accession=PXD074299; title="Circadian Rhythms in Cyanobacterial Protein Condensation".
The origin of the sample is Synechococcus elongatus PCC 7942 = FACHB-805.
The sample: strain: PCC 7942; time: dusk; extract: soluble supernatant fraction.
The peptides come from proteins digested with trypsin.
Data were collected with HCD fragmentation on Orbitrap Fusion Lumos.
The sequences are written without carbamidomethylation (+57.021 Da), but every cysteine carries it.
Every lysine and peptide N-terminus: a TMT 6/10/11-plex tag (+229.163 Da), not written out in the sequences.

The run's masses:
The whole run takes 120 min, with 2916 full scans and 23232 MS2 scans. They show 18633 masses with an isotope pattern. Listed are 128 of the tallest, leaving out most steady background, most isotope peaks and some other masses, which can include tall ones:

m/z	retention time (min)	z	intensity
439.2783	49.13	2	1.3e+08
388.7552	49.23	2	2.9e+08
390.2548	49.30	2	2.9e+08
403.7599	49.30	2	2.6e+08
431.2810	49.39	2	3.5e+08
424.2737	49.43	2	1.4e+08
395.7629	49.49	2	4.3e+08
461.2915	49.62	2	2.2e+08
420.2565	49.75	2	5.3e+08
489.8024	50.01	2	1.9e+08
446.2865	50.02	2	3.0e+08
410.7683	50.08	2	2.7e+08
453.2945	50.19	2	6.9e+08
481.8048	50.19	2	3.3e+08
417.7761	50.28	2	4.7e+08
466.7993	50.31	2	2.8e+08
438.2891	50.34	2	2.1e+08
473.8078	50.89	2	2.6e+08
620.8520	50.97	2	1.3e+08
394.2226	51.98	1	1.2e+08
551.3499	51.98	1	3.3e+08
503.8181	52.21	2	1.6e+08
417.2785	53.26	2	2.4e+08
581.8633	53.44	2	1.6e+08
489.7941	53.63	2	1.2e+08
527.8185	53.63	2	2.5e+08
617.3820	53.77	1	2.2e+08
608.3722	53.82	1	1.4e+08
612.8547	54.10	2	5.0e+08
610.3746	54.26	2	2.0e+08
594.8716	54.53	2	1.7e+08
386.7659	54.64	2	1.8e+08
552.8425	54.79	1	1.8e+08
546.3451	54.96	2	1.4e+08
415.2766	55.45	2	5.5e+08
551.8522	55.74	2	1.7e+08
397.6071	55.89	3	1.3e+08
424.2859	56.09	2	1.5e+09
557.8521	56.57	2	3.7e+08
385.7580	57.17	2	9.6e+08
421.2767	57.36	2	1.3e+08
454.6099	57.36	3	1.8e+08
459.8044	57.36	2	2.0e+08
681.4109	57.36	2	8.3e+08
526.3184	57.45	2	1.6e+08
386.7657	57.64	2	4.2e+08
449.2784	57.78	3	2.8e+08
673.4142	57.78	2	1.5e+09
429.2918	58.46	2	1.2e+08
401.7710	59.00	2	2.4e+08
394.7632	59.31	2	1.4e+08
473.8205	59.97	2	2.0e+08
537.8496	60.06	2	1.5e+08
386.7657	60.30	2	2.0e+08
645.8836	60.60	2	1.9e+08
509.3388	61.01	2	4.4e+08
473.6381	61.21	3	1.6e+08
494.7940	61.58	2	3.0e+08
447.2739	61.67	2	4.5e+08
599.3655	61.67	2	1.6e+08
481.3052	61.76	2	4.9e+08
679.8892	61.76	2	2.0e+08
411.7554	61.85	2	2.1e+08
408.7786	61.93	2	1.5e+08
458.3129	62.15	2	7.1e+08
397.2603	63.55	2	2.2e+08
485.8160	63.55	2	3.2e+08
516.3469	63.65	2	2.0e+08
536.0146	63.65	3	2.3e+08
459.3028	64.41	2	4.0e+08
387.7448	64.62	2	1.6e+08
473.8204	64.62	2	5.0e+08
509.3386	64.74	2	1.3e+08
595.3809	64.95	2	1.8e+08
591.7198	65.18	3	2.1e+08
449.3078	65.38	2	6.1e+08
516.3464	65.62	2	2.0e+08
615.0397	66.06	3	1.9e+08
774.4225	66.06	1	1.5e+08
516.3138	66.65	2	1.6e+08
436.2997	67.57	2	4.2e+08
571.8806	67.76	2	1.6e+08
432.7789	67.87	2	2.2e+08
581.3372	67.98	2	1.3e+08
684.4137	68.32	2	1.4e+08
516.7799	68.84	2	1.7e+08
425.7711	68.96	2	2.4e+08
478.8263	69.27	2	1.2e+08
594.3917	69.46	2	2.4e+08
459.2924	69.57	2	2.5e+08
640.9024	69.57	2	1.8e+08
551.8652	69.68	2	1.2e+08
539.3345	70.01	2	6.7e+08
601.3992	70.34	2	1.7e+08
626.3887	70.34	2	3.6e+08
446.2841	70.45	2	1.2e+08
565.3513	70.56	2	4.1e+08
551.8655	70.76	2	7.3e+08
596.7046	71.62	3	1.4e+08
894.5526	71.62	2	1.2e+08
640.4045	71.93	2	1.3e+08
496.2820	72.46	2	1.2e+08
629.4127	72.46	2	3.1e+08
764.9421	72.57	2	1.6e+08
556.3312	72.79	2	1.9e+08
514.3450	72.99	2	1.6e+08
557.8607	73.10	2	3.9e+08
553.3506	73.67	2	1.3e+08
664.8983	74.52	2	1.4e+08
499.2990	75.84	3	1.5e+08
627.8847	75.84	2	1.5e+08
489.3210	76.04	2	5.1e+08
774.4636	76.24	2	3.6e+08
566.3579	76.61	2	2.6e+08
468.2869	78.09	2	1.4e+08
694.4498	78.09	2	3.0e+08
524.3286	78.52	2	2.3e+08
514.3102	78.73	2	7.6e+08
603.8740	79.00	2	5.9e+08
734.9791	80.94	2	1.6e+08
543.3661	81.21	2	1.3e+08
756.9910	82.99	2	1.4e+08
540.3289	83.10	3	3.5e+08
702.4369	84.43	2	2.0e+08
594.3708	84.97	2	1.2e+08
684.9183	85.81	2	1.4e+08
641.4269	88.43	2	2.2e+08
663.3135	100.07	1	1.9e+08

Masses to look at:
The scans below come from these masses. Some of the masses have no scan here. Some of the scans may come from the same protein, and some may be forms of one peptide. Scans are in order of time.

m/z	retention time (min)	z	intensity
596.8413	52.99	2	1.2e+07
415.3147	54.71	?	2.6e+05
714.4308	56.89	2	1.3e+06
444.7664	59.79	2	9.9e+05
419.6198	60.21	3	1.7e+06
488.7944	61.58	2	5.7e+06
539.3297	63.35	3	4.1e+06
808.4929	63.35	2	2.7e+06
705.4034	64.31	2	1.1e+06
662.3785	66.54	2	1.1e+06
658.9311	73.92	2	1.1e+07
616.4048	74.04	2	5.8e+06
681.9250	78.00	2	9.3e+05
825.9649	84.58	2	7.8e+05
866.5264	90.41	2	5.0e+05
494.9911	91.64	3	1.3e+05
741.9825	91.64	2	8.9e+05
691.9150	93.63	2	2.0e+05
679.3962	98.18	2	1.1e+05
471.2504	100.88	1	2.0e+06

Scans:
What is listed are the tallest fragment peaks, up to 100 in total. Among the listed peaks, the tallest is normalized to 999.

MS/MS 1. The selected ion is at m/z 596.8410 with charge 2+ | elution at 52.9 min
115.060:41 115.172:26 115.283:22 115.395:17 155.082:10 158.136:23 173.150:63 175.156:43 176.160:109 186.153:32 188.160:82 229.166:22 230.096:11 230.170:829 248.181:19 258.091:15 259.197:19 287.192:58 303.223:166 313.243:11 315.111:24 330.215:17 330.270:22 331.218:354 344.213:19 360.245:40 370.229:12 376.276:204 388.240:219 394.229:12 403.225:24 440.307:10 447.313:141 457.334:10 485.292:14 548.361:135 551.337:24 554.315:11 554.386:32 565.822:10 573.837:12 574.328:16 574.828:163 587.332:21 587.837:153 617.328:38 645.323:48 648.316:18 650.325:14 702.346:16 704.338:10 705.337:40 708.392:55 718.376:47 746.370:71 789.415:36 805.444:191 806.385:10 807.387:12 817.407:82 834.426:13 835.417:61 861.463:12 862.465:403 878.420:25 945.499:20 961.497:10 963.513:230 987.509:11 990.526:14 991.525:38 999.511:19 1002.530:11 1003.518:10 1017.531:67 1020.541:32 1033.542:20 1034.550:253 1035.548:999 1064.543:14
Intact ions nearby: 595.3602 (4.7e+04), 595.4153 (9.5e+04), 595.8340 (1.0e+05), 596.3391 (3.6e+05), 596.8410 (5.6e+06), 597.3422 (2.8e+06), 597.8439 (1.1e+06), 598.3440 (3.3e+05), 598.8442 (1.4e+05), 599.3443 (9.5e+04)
Candidate: TGPCTAK (99%)
Protein: UDP-3-O-acylglucosamine N-acyltransferase (lpxD, Q31N90)
Fragment ions: [(230.170, "cleaved tag"), (303.223, "a1"), (315.111, "int(GPC)"), (331.218, "b1"), (360.245, "a2"), (370.229, "b2-H2O"), (376.276, "y1"), (388.240, "b2"), (403.225, "y5++"), (447.313, "y2"), (485.292, "b3"), (548.361, "y3"), (587.837, "p-H2O++"), (617.328, "a4"), (645.323, "b4"), (708.392, "y4"), (718.376, "a5"), (746.370, "b5"), (789.415, "a6"), (805.444, "y5"), (817.407, "b6"), (862.465, "y6")]

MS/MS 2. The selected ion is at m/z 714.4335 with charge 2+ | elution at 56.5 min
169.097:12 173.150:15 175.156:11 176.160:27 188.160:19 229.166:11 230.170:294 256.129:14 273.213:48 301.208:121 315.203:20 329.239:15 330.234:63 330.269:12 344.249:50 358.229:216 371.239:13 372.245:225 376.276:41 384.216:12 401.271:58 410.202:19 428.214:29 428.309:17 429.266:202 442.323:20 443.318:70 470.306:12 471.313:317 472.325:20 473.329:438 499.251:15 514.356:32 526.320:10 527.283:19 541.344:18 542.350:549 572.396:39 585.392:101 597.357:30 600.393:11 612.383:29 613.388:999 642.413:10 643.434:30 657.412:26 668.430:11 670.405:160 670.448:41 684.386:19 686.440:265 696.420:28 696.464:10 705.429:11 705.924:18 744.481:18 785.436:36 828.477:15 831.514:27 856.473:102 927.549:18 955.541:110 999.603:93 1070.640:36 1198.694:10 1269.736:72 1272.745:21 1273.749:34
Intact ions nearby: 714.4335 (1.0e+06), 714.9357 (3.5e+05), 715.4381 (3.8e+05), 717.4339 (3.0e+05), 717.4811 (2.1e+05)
Candidate: QAPASTAVPK (99%)
Protein: Ycf49-like protein (Synpcc7942_1528, Q31N11)
Fragment ions: [(230.170, "cleaved tag"), (256.129, "int(PAS)"), (330.234, "a1"), (358.229, "b1"), (376.276, "y1"), (401.271, "a2"), (428.214, "int(PASTA)"), (429.266, "b2"), (473.329, "y2"), (526.320, "b3"), (527.283, "int(PASTAV)"), (572.396, "y3"), (597.357, "b4"), (643.434, "y4"), (684.386, "b5"), (705.429, "p-H2O++"), (705.924, "p-NH3++"), (744.481, "y5"), (785.436, "b6"), (828.477, "a7"), (831.514, "y6"), (856.473, "b7"), (927.549, "a8"), (955.541, "b8"), (999.603, "y8"), (1070.640, "y9")]

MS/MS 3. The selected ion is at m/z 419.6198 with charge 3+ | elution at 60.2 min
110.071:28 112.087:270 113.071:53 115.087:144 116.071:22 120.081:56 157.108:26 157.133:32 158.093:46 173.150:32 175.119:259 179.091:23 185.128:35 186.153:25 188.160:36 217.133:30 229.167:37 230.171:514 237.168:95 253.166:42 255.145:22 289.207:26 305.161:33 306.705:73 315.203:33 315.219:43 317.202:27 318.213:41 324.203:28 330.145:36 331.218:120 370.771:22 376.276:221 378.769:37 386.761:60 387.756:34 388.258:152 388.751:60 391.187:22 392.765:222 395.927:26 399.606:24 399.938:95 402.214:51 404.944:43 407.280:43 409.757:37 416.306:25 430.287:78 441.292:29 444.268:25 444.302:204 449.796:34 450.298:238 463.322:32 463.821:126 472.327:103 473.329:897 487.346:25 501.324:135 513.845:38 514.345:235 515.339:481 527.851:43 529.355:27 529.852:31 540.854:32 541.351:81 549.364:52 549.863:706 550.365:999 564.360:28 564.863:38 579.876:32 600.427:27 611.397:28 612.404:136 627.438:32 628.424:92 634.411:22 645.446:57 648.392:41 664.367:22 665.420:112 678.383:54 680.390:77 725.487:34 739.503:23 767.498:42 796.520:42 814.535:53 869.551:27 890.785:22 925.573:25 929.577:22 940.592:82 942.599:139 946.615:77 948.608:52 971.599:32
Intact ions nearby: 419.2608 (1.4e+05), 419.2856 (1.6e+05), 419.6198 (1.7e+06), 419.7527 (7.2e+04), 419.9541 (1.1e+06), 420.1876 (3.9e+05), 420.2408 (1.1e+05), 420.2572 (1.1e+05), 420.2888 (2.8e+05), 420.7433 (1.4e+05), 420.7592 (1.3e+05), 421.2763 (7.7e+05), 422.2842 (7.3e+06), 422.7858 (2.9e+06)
Candidate: TLAIRPK (99%)
Protein: Delta-9 acyl-phospholipid desaturase (Synpcc7942_2561, Q31K28)
Fragment ions: [(112.087, "imm R-NH3"), (230.171, "cleaved tag"), (237.168, "y2++"), (306.705, "y3-NH3++"), (315.219, "y3++"), (331.218, "b1"), (376.276, "y1"), (392.765, "b5++"), (407.280, "y5++"), (416.306, "a2"), (441.292, "b6++"), (444.302, "b2"), (463.821, "y6++"), (473.329, "y2"), (487.346, "a3"), (515.339, "b3"), (600.427, "a4"), (612.404, "y3-NH3"), (628.424, "b4"), (725.487, "y4-NH3"), (767.498, "b5-NH3"), (796.520, "y5-NH3")]

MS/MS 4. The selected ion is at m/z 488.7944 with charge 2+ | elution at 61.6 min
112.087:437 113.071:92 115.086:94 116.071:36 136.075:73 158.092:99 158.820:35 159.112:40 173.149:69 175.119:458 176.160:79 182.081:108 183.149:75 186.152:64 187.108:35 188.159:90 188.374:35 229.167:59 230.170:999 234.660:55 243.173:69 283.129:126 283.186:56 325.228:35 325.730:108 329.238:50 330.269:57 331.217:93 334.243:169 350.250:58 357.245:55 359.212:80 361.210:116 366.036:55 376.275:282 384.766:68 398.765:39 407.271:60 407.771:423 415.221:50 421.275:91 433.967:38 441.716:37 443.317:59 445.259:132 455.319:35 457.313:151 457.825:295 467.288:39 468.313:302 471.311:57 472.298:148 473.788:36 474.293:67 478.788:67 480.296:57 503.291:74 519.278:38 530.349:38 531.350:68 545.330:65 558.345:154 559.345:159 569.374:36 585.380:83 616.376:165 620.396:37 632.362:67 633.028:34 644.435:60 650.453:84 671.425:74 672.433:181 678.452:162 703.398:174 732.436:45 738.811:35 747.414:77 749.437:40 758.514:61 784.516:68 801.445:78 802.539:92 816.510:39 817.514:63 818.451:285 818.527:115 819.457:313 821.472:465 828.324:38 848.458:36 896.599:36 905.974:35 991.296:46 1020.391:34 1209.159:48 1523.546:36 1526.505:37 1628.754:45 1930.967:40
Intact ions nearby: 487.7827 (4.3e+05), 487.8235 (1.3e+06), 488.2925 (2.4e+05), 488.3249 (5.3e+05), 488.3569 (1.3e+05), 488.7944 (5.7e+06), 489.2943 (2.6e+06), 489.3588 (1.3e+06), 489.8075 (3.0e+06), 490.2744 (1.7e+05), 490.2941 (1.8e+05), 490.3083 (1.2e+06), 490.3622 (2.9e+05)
Candidate: MLAASVR (90%)
Protein: Serine/threonine-protein kinase B (Synpcc7942_1294, Q31NP5)
Fragment ions: [(112.087, "imm R-NH3"), (158.092, "y1-NH3"), (175.119, "y1"), (230.170, "cleaved tag"), (361.210, "b1"), (474.293, "b2"), (503.291, "y5"), (545.330, "b3"), (616.376, "b4"), (703.398, "b5")]

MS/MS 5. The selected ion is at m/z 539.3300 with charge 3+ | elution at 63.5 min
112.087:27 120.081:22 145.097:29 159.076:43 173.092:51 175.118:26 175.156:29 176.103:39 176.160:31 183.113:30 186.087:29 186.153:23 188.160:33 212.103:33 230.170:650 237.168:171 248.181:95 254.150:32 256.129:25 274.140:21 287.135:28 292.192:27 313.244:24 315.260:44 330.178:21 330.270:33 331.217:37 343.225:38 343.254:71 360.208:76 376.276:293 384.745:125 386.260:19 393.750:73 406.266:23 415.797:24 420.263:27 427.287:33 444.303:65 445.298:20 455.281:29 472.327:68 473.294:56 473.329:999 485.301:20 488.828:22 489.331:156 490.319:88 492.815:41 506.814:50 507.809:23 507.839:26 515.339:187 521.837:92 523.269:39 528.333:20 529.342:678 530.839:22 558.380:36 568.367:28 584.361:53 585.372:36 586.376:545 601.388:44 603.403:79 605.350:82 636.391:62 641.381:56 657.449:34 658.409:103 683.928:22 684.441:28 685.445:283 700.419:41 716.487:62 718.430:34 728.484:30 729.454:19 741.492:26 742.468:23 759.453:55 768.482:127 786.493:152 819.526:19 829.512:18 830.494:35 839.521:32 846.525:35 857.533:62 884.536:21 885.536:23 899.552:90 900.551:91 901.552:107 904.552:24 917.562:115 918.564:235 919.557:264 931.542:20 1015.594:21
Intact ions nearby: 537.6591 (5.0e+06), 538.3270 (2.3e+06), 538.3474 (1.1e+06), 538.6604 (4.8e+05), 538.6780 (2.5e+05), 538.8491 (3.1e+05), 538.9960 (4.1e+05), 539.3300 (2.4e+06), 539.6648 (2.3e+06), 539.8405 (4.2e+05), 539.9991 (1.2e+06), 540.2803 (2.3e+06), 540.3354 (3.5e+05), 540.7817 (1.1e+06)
Candidate: TLAAVTATGQPK (99%)
Protein: Acetylornithine aminotransferase (argD, Q31PP6)
Fragment ions: [(145.097, "int(TA-CO)"), (159.076, "int(TG)"), (173.092, "int(TA)"), (186.087, "int(GQ)"), (230.170, "cleaved tag"), (237.168, "y2++"), (256.129, "int(TAT-H2O)"), (274.140, "int(TAT)"), (287.135, "int(TGQ)"), (331.217, "b1"), (376.276, "y1"), (444.303, "b2"), (445.298, "b2 isotope"), (473.329, "y2"), (515.339, "b3"), (558.380, "a4"), (568.367, "b4-H2O"), (584.361, "y3-NH3"), (585.372, "y3-NH3 isotope"), (586.376, "b4"), (601.388, "y3"), (641.381, "y4-NH3"), (657.449, "a5"), (658.409, "y4"), (685.445, "b5"), (759.453, "y5"), (768.482, "b6-H2O"), (786.493, "b6"), (830.494, "y6"), (839.521, "b7-H2O"), (857.533, "b7"), (931.542, "y7"), (1015.594, "b9")]

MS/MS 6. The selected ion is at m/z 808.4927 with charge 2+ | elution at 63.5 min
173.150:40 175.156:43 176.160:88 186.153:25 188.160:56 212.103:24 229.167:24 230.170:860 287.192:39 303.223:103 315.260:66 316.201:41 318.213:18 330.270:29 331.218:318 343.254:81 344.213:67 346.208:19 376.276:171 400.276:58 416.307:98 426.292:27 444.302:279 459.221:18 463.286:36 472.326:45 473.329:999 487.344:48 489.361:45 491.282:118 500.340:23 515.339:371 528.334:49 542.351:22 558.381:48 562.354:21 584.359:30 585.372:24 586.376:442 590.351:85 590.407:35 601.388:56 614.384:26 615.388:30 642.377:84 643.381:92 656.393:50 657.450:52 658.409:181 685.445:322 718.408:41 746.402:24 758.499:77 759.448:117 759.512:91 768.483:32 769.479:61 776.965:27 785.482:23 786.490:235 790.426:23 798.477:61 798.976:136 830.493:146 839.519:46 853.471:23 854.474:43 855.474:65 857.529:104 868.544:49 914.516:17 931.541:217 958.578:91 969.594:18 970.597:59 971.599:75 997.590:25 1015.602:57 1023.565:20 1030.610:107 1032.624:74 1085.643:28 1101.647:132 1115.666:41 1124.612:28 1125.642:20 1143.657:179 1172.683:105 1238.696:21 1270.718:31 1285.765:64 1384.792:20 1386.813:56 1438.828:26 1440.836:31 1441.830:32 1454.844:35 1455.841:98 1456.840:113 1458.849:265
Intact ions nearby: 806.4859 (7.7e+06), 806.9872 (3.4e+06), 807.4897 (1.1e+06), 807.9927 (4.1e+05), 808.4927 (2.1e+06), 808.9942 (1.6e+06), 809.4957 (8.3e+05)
Same neutral mass as scan 5, in a different charge state and at about the same time. Shared peaks include that scan's b7, b9, y1, y2, y3, y4, y6 and y7.
Candidate: TLAAVTATGQPK (99%)
Protein: Acetylornithine aminotransferase (argD, Q31PP6)
Fragment ions: [(230.170, "cleaved tag"), (303.223, "a1"), (331.218, "b1"), (376.276, "y1"), (416.307, "a2"), (426.292, "b2-H2O"), (444.302, "b2"), (473.329, "y2"), (487.344, "a3"), (515.339, "b3"), (558.381, "a4"), (584.359, "y3-NH3"), (585.372, "y3-NH3 isotope"), (586.376, "b4"), (601.388, "y3"), (643.381, "y11++"), (657.450, "a5"), (658.409, "y4"), (685.445, "b5"), (758.499, "a6"), (768.483, "b6-H2O"), (786.490, "b6"), (830.493, "y6"), (839.519, "b7-H2O"), (857.529, "b7"), (914.516, "y7-NH3"), (931.541, "y7"), (958.578, "b8"), (997.590, "b9-H2O"), (1015.602, "b9"), (1030.610, "y8"), (1101.647, "y9"), (1115.666, "a10"), (1125.642, "b10-H2O"), (1143.657, "b10"), (1172.683, "y10"), (1285.765, "y11")]

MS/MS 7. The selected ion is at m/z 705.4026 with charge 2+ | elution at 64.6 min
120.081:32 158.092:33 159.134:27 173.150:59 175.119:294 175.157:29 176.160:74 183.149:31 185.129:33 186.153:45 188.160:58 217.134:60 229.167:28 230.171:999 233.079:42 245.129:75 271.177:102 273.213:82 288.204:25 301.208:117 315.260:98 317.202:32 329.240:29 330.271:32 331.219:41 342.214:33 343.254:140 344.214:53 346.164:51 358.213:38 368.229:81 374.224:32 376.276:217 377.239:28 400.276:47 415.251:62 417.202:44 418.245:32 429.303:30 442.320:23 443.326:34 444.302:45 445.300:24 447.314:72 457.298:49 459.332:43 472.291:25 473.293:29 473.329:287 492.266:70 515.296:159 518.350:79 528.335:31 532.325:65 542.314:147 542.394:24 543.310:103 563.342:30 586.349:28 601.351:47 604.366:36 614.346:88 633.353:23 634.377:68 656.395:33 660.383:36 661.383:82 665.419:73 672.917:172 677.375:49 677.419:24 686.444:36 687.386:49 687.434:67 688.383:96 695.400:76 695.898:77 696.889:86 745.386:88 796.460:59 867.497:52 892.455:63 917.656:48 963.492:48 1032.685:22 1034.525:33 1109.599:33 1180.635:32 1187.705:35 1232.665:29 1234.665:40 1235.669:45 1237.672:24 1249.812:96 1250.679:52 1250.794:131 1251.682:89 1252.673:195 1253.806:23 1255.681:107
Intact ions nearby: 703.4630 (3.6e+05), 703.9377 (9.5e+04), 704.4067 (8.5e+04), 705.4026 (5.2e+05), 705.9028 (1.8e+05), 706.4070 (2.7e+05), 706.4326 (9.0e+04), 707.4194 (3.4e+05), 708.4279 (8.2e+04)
Candidate: ANQAMFAAK (99%)
Protein: Diguanylate cyclase/phosphodiesterase (Synpcc7942_0816, Q31Q21)
Fragment ions: [(120.081, "imm F"), (230.171, "cleaved tag"), (273.213, "a1"), (301.208, "b1"), (376.276, "y1"), (415.251, "b2"), (429.303, "y2-H2O"), (447.314, "y2"), (518.350, "y3"), (543.310, "b3"), (586.349, "a4"), (614.346, "b4"), (665.419, "y4"), (696.889, "p-NH3++"), (745.386, "b5"), (796.460, "y5"), (867.497, "y6"), (892.455, "b6"), (963.492, "b7"), (1034.525, "b8"), (1109.599, "y8")]

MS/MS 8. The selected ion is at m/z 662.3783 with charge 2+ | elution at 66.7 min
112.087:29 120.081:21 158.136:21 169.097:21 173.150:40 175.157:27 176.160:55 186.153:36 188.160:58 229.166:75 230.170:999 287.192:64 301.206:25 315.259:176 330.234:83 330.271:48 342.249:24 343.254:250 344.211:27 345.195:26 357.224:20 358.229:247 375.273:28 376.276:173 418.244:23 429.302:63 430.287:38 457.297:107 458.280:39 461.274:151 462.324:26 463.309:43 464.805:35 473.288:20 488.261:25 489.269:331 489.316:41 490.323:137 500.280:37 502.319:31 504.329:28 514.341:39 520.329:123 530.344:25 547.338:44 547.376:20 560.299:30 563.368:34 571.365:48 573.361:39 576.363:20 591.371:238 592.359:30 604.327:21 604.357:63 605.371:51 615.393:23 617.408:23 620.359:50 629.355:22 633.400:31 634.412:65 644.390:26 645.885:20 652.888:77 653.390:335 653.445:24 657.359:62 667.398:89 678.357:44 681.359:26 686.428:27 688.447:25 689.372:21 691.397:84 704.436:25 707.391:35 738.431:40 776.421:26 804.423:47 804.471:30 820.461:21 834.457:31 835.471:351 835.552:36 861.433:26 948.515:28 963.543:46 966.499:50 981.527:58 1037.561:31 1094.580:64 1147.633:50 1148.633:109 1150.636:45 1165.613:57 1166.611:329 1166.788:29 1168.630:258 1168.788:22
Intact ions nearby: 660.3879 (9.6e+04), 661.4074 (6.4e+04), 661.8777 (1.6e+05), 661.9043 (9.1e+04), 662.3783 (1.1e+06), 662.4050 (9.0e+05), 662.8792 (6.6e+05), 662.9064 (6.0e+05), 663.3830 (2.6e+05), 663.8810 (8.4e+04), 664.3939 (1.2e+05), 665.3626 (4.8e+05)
Candidate: GAMPAFGSK (99%)
Protein: Cytochrome c6 (petJ, P25935)
Fragment ions: [(120.081, "imm F"), (230.170, "cleaved tag"), (287.192, "b1"), (330.234, "a2"), (358.229, "b2"), (376.276, "y1"), (418.244, "y6++"), (461.274, "a3"), (463.309, "y2"), (489.269, "b3"), (502.319, "y3-H2O"), (520.329, "y3"), (629.355, "a5"), (657.359, "b5"), (667.398, "y4"), (738.431, "y5"), (804.423, "b6"), (835.471, "y6"), (861.433, "b7"), (1037.561, "y8")]

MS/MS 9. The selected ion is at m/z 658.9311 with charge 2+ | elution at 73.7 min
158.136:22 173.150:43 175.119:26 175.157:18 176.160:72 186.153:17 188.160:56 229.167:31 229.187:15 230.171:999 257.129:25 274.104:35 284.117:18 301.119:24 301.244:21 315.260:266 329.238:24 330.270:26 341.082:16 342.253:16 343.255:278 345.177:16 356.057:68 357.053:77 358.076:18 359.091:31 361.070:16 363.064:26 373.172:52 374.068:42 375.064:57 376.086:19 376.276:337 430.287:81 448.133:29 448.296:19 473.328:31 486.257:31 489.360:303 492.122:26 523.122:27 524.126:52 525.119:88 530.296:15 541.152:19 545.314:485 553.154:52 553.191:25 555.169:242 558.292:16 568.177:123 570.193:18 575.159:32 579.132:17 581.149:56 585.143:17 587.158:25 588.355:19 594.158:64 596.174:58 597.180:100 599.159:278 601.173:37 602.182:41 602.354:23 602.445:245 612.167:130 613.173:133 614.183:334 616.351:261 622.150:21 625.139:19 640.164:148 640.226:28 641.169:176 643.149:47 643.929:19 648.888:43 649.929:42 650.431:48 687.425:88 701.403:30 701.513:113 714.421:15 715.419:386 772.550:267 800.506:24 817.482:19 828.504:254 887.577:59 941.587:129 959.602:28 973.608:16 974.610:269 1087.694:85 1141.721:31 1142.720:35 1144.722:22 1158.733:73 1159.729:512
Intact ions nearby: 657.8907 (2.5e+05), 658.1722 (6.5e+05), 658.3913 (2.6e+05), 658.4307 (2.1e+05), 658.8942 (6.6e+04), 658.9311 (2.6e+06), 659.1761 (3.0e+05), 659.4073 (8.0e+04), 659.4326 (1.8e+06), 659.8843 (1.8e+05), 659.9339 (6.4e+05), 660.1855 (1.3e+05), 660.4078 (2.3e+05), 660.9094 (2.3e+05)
Candidate: ISDAVILK (99%)
Protein: DUF1257 domain-containing protein (Synpcc7942_0418, Q31R69)
Fragment ions: [(230.171, "cleaved tag"), (274.104, "int(SDA)"), (315.260, "a1"), (343.255, "b1"), (373.172, "int(SDAV)"), (376.276, "y1"), (430.287, "b2"), (489.360, "y2"), (545.314, "b3"), (588.355, "a4"), (602.445, "y3"), (616.351, "b4"), (649.929, "p-H2O++"), (650.431, "p-H2O++ isotope"), (687.425, "a5"), (701.513, "y4"), (715.419, "b5"), (772.550, "y5"), (800.506, "a6"), (828.504, "b6"), (887.577, "y6"), (941.587, "b7"), (974.610, "y7")]

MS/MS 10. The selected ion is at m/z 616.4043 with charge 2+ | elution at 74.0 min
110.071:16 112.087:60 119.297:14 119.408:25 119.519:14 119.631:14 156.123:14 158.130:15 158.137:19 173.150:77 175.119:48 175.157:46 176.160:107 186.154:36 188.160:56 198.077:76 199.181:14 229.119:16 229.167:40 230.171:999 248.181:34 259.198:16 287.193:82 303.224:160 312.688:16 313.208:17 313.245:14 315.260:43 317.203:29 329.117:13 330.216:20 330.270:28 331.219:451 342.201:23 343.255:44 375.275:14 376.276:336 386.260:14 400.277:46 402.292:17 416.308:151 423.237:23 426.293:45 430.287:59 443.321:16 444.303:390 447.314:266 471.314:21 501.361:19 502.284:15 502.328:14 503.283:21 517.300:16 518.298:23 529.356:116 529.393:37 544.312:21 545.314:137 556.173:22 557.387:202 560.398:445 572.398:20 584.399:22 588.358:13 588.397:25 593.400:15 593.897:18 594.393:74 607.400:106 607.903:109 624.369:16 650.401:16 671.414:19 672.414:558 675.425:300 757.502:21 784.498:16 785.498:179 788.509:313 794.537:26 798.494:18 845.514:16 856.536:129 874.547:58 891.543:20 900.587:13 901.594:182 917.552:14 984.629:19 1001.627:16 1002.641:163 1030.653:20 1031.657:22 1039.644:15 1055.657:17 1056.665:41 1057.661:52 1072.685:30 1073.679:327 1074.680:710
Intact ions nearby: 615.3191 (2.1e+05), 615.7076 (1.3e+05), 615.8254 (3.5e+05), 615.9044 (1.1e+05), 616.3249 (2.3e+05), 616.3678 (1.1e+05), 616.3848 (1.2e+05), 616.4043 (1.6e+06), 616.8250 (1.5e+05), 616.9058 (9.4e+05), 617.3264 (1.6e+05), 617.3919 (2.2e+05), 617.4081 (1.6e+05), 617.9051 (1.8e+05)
Candidate: TIIDLAK (99%)
Protein: Diguanylate cyclase/phosphodiesterase (Synpcc7942_0816, Q31Q21)
Fragment ions: [(229.119, "int(ID)"), (230.171, "cleaved tag"), (303.224, "a1"), (331.219, "b1"), (342.201, "int(IID)"), (376.276, "y1"), (416.308, "a2"), (426.293, "b2-H2O"), (430.287, "y2-NH3"), (444.303, "b2"), (447.314, "y2"), (529.393, "a3"), (557.387, "b3"), (560.398, "y3"), (607.400, "p-H2O++"), (607.903, "p-H2O++ isotope"), (672.414, "b4"), (675.425, "y4"), (757.502, "a5"), (785.498, "b5"), (788.509, "y5"), (856.536, "b6"), (901.594, "y6")]

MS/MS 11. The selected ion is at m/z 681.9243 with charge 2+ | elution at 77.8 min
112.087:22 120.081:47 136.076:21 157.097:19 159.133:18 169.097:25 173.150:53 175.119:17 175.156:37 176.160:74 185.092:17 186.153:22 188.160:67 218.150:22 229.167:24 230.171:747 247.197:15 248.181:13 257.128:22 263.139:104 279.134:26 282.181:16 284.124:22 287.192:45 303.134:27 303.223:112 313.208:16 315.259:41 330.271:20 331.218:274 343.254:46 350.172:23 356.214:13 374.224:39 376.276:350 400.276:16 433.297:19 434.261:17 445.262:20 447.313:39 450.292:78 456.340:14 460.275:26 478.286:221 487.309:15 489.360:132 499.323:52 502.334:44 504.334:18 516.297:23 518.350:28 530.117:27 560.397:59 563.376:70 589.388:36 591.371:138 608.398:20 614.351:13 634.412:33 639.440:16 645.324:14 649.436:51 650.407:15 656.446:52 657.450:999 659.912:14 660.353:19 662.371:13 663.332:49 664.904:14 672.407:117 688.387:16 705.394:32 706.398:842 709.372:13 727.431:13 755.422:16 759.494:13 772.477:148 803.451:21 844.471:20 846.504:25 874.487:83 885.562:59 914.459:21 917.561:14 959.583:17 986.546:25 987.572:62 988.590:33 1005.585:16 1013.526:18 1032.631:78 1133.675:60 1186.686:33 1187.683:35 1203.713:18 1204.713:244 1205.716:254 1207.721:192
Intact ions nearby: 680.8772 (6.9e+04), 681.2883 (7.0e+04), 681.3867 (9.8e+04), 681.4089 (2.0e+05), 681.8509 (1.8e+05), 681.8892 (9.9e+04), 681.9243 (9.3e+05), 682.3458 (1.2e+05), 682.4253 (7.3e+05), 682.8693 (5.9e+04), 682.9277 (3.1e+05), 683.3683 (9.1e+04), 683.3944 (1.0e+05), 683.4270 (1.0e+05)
Candidate: TFLDPALK (99%)
Protein: Photosystem II protein PsbQ (Synpcc7942_1678, Q31ML1)
Fragment ions: [(120.081, "imm F"), (169.097, "int(PA)"), (230.171, "cleaved tag"), (282.181, "int(PAL)"), (284.124, "int(DPA)"), (303.223, "a1"), (331.218, "b1"), (376.276, "y1"), (450.292, "a2"), (460.275, "b2-H2O"), (478.286, "b2"), (489.360, "y2"), (560.397, "y3"), (563.376, "a3"), (591.371, "b3"), (639.440, "y4-H2O"), (657.450, "y4"), (688.387, "b4-H2O"), (706.398, "b4"), (772.477, "y5"), (803.451, "b5"), (846.504, "a6"), (874.487, "b6"), (885.562, "y6"), (959.583, "a7"), (987.572, "b7"), (988.590, "b7 isotope"), (1032.631, "y7")]

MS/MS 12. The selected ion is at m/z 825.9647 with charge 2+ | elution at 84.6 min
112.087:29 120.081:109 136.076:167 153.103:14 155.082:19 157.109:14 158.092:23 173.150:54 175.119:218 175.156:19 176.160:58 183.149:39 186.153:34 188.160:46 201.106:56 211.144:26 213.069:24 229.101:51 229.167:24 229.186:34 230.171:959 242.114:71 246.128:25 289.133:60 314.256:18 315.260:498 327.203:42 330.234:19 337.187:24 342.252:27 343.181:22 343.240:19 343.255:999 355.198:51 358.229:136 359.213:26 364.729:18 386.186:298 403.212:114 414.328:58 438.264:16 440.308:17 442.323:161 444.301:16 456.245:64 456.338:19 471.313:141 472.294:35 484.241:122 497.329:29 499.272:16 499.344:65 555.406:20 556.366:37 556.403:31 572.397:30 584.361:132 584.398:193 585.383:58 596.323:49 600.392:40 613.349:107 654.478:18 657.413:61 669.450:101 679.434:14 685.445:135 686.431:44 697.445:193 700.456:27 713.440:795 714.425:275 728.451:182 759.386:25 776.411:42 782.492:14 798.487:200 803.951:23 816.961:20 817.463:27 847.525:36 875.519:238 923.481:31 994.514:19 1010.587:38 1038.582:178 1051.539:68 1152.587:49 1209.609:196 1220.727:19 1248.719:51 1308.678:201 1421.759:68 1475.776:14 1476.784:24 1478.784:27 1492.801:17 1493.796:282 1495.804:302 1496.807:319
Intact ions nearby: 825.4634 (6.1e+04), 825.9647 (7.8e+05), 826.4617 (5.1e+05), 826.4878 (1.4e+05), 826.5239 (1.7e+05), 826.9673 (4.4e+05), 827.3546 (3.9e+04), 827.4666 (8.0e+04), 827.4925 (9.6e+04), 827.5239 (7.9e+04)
Candidate: LVGTGAFYPLPMR (99%)
Protein: N-acetyltransferase-like (Synpcc7942_0913, Q31PS6)
Fragment ions: [(112.087, "imm R-NH3"), (120.081, "imm F"), (136.076, "imm Y"), (157.109, "y1-H2O"), (158.092, "y1-NH3"), (175.119, "y1"), (183.149, "int(PL-CO)"), (201.106, "int(PM-CO)"), (211.144, "int(PL)"), (229.101, "int(PM)"), (230.171, "cleaved tag"), (289.133, "y2-NH3"), (315.260, "a1"), (343.255, "b1"), (386.186, "y3-NH3"), (403.212, "y3"), (414.328, "a2"), (442.323, "b2"), (499.272, "y4-NH3"), (499.344, "b3"), (572.397, "a4"), (596.323, "y5-NH3"), (600.392, "b4"), (613.349, "y5"), (657.413, "b5"), (700.456, "a6"), (728.451, "b6"), (759.386, "y6-NH3"), (776.411, "y6"), (816.961, "p-H2O++"), (817.463, "p-H2O++ isotope"), (847.525, "a7"), (875.519, "b7"), (923.481, "y7"), (994.514, "y8"), (1010.587, "a8"), (1038.582, "b8"), (1051.539, "y9"), (1152.587, "y10"), (1209.609, "y11"), (1220.727, "a10"), (1248.719, "b10"), (1308.678, "y12")]

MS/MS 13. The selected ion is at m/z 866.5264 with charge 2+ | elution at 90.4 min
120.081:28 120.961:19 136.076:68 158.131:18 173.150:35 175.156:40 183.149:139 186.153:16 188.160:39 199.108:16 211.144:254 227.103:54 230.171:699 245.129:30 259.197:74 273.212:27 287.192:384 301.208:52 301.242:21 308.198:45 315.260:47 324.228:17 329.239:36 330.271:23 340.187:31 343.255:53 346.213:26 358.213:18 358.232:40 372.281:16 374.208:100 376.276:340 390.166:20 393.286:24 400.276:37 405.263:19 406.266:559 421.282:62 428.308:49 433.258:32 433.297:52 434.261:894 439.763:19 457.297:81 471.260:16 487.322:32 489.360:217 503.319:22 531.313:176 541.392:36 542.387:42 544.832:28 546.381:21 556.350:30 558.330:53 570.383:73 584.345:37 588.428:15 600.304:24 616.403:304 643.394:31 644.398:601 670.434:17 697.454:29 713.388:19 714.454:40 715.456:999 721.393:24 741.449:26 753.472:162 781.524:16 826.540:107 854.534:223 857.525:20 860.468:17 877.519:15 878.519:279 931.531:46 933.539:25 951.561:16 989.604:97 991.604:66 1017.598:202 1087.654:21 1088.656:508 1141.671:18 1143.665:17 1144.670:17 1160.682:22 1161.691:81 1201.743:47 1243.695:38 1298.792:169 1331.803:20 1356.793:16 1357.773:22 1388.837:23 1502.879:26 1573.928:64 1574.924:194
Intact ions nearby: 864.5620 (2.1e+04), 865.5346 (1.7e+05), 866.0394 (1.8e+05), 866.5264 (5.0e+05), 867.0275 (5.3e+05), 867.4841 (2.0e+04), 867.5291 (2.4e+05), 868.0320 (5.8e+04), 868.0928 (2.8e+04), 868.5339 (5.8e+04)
Candidate: GFPLPLYPELK (99%)
Protein: SqdX (sqdX, Q9R6U1)
Fragment ions: [(120.081, "imm F"), (136.076, "imm Y"), (183.149, "int(PL-CO)"), (199.108, "int(PE-CO)"), (211.144, "int(PL)"), (227.103, "int(PE)"), (230.171, "cleaved tag"), (245.129, "int(FP)"), (259.197, "a1"), (287.192, "b1"), (308.198, "int(PLP)"), (324.228, "int(LPL)"), (340.187, "int(PEL)"), (358.213, "int(FPL)"), (374.208, "int(PLY)"), (376.276, "y1"), (390.166, "int(YPE)"), (406.266, "a2"), (421.282, "int(PLPL)"), (434.261, "b2"), (439.763, "y5++"), (471.260, "int(PLYP)"), (489.360, "y2"), (503.319, "a3"), (531.313, "b3"), (544.832, "y7++"), (584.345, "int(PLPLY)"), (600.304, "int(PLYPE)"), (616.403, "a4"), (644.398, "b4"), (697.454, "y4-H2O"), (713.388, "int(PLYPEL)"), (715.456, "y4"), (741.449, "b5"), (826.540, "a6"), (854.534, "b6"), (857.525, "p-H2O++"), (878.519, "y5"), (989.604, "a7"), (991.604, "y6"), (1017.598, "b7"), (1088.656, "y7"), (1201.743, "y8"), (1243.695, "b9"), (1298.792, "y9")]
Likely co-fragmented peptide: AVGLPLFEQIGK/2 at m/z 865.53, with b2 400.276, y2 433.297, b3 457.297, y3 546.381, b4 570.383, y8 1160.682

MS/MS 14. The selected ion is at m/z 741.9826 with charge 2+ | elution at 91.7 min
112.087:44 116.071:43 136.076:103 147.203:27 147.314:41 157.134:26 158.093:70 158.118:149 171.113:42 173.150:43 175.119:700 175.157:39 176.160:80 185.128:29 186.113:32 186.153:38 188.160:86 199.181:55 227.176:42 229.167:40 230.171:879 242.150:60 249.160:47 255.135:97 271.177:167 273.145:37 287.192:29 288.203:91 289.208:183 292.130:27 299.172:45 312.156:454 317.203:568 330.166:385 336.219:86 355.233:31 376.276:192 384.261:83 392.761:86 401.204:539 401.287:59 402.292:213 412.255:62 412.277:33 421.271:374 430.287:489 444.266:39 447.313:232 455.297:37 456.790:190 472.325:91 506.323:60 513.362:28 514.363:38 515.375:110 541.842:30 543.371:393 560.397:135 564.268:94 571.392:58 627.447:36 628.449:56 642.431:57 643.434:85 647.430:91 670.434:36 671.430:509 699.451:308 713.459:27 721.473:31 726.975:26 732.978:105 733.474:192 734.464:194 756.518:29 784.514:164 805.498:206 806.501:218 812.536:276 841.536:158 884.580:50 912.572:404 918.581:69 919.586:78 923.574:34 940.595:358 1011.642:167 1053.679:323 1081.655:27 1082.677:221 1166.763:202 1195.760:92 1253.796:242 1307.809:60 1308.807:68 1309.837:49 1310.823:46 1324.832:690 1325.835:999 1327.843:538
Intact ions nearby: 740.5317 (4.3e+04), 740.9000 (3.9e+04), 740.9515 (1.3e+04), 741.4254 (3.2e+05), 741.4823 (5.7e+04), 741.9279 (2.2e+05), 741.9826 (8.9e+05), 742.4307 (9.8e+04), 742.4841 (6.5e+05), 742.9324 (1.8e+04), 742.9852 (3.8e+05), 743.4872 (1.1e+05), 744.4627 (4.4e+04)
Candidate: SLLQLGAVALIR (99%)
Protein: Sll0939 protein (Synpcc7942_1328, Q31NL1)
Fragment ions: [(112.087, "imm R-NH3"), (157.134, "int(AL-CO)"), (158.093, "y1-NH3"), (171.113, "int(LG)"), (175.119, "y1"), (185.128, "int(AL)"), (199.181, "int(LL-CO)"), (227.176, "int(LL)"), (230.171, "cleaved tag"), (242.150, "int(LQ)"), (271.177, "y2-NH3"), (288.203, "y2"), (289.208, "a1"), (299.172, "int(QLG)"), (317.203, "b1"), (355.233, "int(LLQ)"), (384.261, "y3-NH3"), (401.287, "y3"), (402.292, "a2"), (412.255, "int(LQLG)"), (412.277, "b2-H2O"), (430.287, "b2"), (455.297, "y4-NH3"), (472.325, "y4"), (515.375, "a3"), (543.371, "b3"), (571.392, "y5"), (642.431, "y6"), (643.434, "a4"), (671.430, "b4"), (699.451, "y7"), (732.978, "p-H2O++"), (733.474, "p-NH3++"), (756.518, "a5"), (784.514, "b5"), (812.536, "y8"), (841.536, "b6"), (884.580, "a7"), (912.572, "b7"), (923.574, "y9-NH3"), (940.595, "y9"), (1011.642, "b8"), (1053.679, "y10"), (1082.677, "b9"), (1166.763, "y11"), (1195.760, "b10")]

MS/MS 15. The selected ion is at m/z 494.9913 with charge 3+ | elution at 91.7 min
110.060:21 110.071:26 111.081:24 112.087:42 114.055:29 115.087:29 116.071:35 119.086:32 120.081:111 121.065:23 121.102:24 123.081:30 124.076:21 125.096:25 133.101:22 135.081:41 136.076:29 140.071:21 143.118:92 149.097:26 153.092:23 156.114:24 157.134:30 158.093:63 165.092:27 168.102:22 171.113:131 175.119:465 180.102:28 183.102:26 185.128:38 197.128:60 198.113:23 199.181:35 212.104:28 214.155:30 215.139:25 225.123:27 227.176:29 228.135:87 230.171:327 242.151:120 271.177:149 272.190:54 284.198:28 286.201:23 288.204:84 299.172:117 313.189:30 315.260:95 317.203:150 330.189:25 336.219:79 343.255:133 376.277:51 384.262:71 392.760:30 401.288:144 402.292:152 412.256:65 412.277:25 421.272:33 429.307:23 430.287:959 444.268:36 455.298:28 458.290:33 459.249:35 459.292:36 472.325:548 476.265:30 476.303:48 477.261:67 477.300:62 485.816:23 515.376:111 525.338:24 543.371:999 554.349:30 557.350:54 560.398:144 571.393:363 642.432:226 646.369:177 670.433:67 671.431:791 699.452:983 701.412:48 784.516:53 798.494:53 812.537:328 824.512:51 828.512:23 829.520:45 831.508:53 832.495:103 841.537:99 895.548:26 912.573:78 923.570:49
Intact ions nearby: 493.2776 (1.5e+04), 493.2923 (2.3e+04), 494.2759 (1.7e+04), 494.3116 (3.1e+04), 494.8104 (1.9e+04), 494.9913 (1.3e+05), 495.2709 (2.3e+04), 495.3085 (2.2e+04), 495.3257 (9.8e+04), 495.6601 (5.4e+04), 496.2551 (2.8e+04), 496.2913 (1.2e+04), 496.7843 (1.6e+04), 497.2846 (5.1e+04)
Same neutral mass as scan 14, in a different charge state and at about the same time. The peaks in common include that scan's y1, y2, y3, y4, y5, y6, y7 and y8.
Candidate: SLLQLGAVALIR (99%)
Protein: Sll0939 protein (Synpcc7942_1328, Q31NL1)
Fragment ions: [(112.087, "imm R-NH3"), (143.118, "int(LG-CO)"), (157.134, "int(AL-CO)"), (158.093, "y1-NH3"), (171.113, "int(LG)"), (175.119, "y1"), (185.128, "int(AL)"), (199.181, "int(LL-CO)"), (214.155, "int(LQ-CO)"), (227.176, "int(LL)"), (228.135, "int(GAV)"), (230.171, "cleaved tag"), (242.151, "int(LQ)"), (271.177, "y2-NH3"), (284.198, "int(VAL)"), (286.201, "y5++"), (288.204, "y2"), (299.172, "int(QLG)"), (317.203, "b1"), (384.262, "y3-NH3"), (401.288, "y3"), (402.292, "a2"), (412.256, "int(LQLG)"), (412.277, "b2-H2O"), (430.287, "b2"), (455.298, "y4-NH3"), (472.325, "y4"), (515.376, "a3"), (543.371, "b3"), (571.393, "y5"), (642.432, "y6"), (671.431, "b4"), (699.452, "y7"), (784.516, "b5"), (812.537, "y8"), (824.512, "b6-NH3"), (841.537, "b6"), (895.548, "b7-NH3"), (912.573, "b7"), (923.570, "y9-NH3")]

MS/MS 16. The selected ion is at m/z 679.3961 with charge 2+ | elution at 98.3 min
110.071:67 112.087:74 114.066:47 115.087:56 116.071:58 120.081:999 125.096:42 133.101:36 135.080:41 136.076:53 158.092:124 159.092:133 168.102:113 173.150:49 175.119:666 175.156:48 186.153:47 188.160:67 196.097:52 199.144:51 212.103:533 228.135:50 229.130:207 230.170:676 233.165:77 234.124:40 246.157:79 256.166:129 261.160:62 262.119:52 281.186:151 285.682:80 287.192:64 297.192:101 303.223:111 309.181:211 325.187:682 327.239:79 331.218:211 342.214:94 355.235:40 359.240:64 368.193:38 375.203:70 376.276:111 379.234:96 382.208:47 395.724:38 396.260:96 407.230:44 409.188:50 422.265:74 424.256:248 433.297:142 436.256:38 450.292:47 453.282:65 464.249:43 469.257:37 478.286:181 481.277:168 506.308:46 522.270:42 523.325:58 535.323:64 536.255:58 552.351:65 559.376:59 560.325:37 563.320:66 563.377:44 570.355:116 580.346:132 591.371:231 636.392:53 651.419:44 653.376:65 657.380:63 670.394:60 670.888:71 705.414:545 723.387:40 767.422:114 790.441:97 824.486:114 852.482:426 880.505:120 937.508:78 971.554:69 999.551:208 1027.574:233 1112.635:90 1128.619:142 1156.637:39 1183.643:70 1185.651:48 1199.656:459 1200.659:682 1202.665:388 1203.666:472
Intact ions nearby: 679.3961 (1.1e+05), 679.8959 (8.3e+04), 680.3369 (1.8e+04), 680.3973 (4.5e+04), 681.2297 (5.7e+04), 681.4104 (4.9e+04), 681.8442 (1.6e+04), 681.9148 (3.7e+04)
Candidate: TFLNFFLAR (99%)
Protein: Sll0939 protein (Synpcc7942_1328, Q31NL1)
Fragment ions: [(112.087, "imm R-NH3"), (120.081, "imm F"), (158.092, "y1-NH3"), (175.119, "y1"), (229.130, "y2-NH3"), (230.170, "cleaved tag"), (246.157, "y2"), (303.223, "a1"), (331.218, "b1"), (342.214, "y3-NH3"), (359.240, "y3"), (375.203, "int(FLN)"), (409.188, "int(NFF)"), (450.292, "a2"), (478.286, "b2"), (506.308, "y4"), (522.270, "int(FLNF)"), (563.377, "a3"), (591.371, "b3"), (653.376, "y5"), (670.394, "p-H2O++"), (670.888, "p-NH3++"), (705.414, "b4"), (767.422, "y6"), (824.486, "a5"), (852.482, "b5"), (880.505, "y7"), (971.554, "a6"), (999.551, "b6"), (1027.574, "y8"), (1112.635, "b7")]

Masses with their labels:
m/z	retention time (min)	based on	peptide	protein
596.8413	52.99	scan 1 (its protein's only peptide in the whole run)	TGPCTAK	lpxD (rests on one peptide)
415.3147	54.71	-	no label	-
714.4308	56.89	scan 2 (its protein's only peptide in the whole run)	QAPASTAVPK	Ycf49-like protein (Q31N11) (rests on one peptide)
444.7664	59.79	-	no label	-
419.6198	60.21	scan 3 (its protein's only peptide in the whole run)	TLAIRPK	Delta-9 acyl-phospholipid desaturase (Q31K28) (rests on one peptide)
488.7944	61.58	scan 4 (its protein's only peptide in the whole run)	MLAASVR	Serine/threonine-protein kinase B (Q31NP5) (rests on one peptide)
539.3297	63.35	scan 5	TLAAVTATGQPK	argD
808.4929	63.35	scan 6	TLAAVTATGQPK	argD
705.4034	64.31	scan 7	ANQAMFAAK	Diguanylate cyclase/phosphodiesterase (Q31Q21)
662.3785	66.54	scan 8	GAMPAFGSK	petJ
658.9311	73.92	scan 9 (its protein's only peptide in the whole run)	ISDAVILK	DUF1257 domain-containing protein (Q31R69) (rests on one peptide)
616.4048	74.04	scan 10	TIIDLAK	Diguanylate cyclase/phosphodiesterase (Q31Q21)
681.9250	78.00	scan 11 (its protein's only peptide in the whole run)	TFLDPALK	Photosystem II protein PsbQ (Q31ML1) (rests on one peptide)
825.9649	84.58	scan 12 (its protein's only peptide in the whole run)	LVGTGAFYPLPMR	N-acetyltransferase-like (Q31PS6) (rests on one peptide)
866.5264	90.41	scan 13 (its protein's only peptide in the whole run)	GFPLPLYPELK	sqdX (rests on one peptide)
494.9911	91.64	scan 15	SLLQLGAVALIR	Sll0939 protein (Q31NL1)
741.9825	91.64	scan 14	SLLQLGAVALIR	Sll0939 protein (Q31NL1)
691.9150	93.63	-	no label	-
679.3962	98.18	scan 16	TFLNFFLAR	Sll0939 protein (Q31NL1)
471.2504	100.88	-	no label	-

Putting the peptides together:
- Scans 7 and 10: 2 peptides of Diguanylate cyclase/phosphodiesterase (Synpcc7942_0816, Q31Q21). These scans cover residues 393-401 and 621-627 of its 681 residues.
- Scans 14, 15 and 16: 2 peptides of Sll0939 protein (Synpcc7942_1328, Q31NL1). These scans cover residues 89-109 of its 130 residues.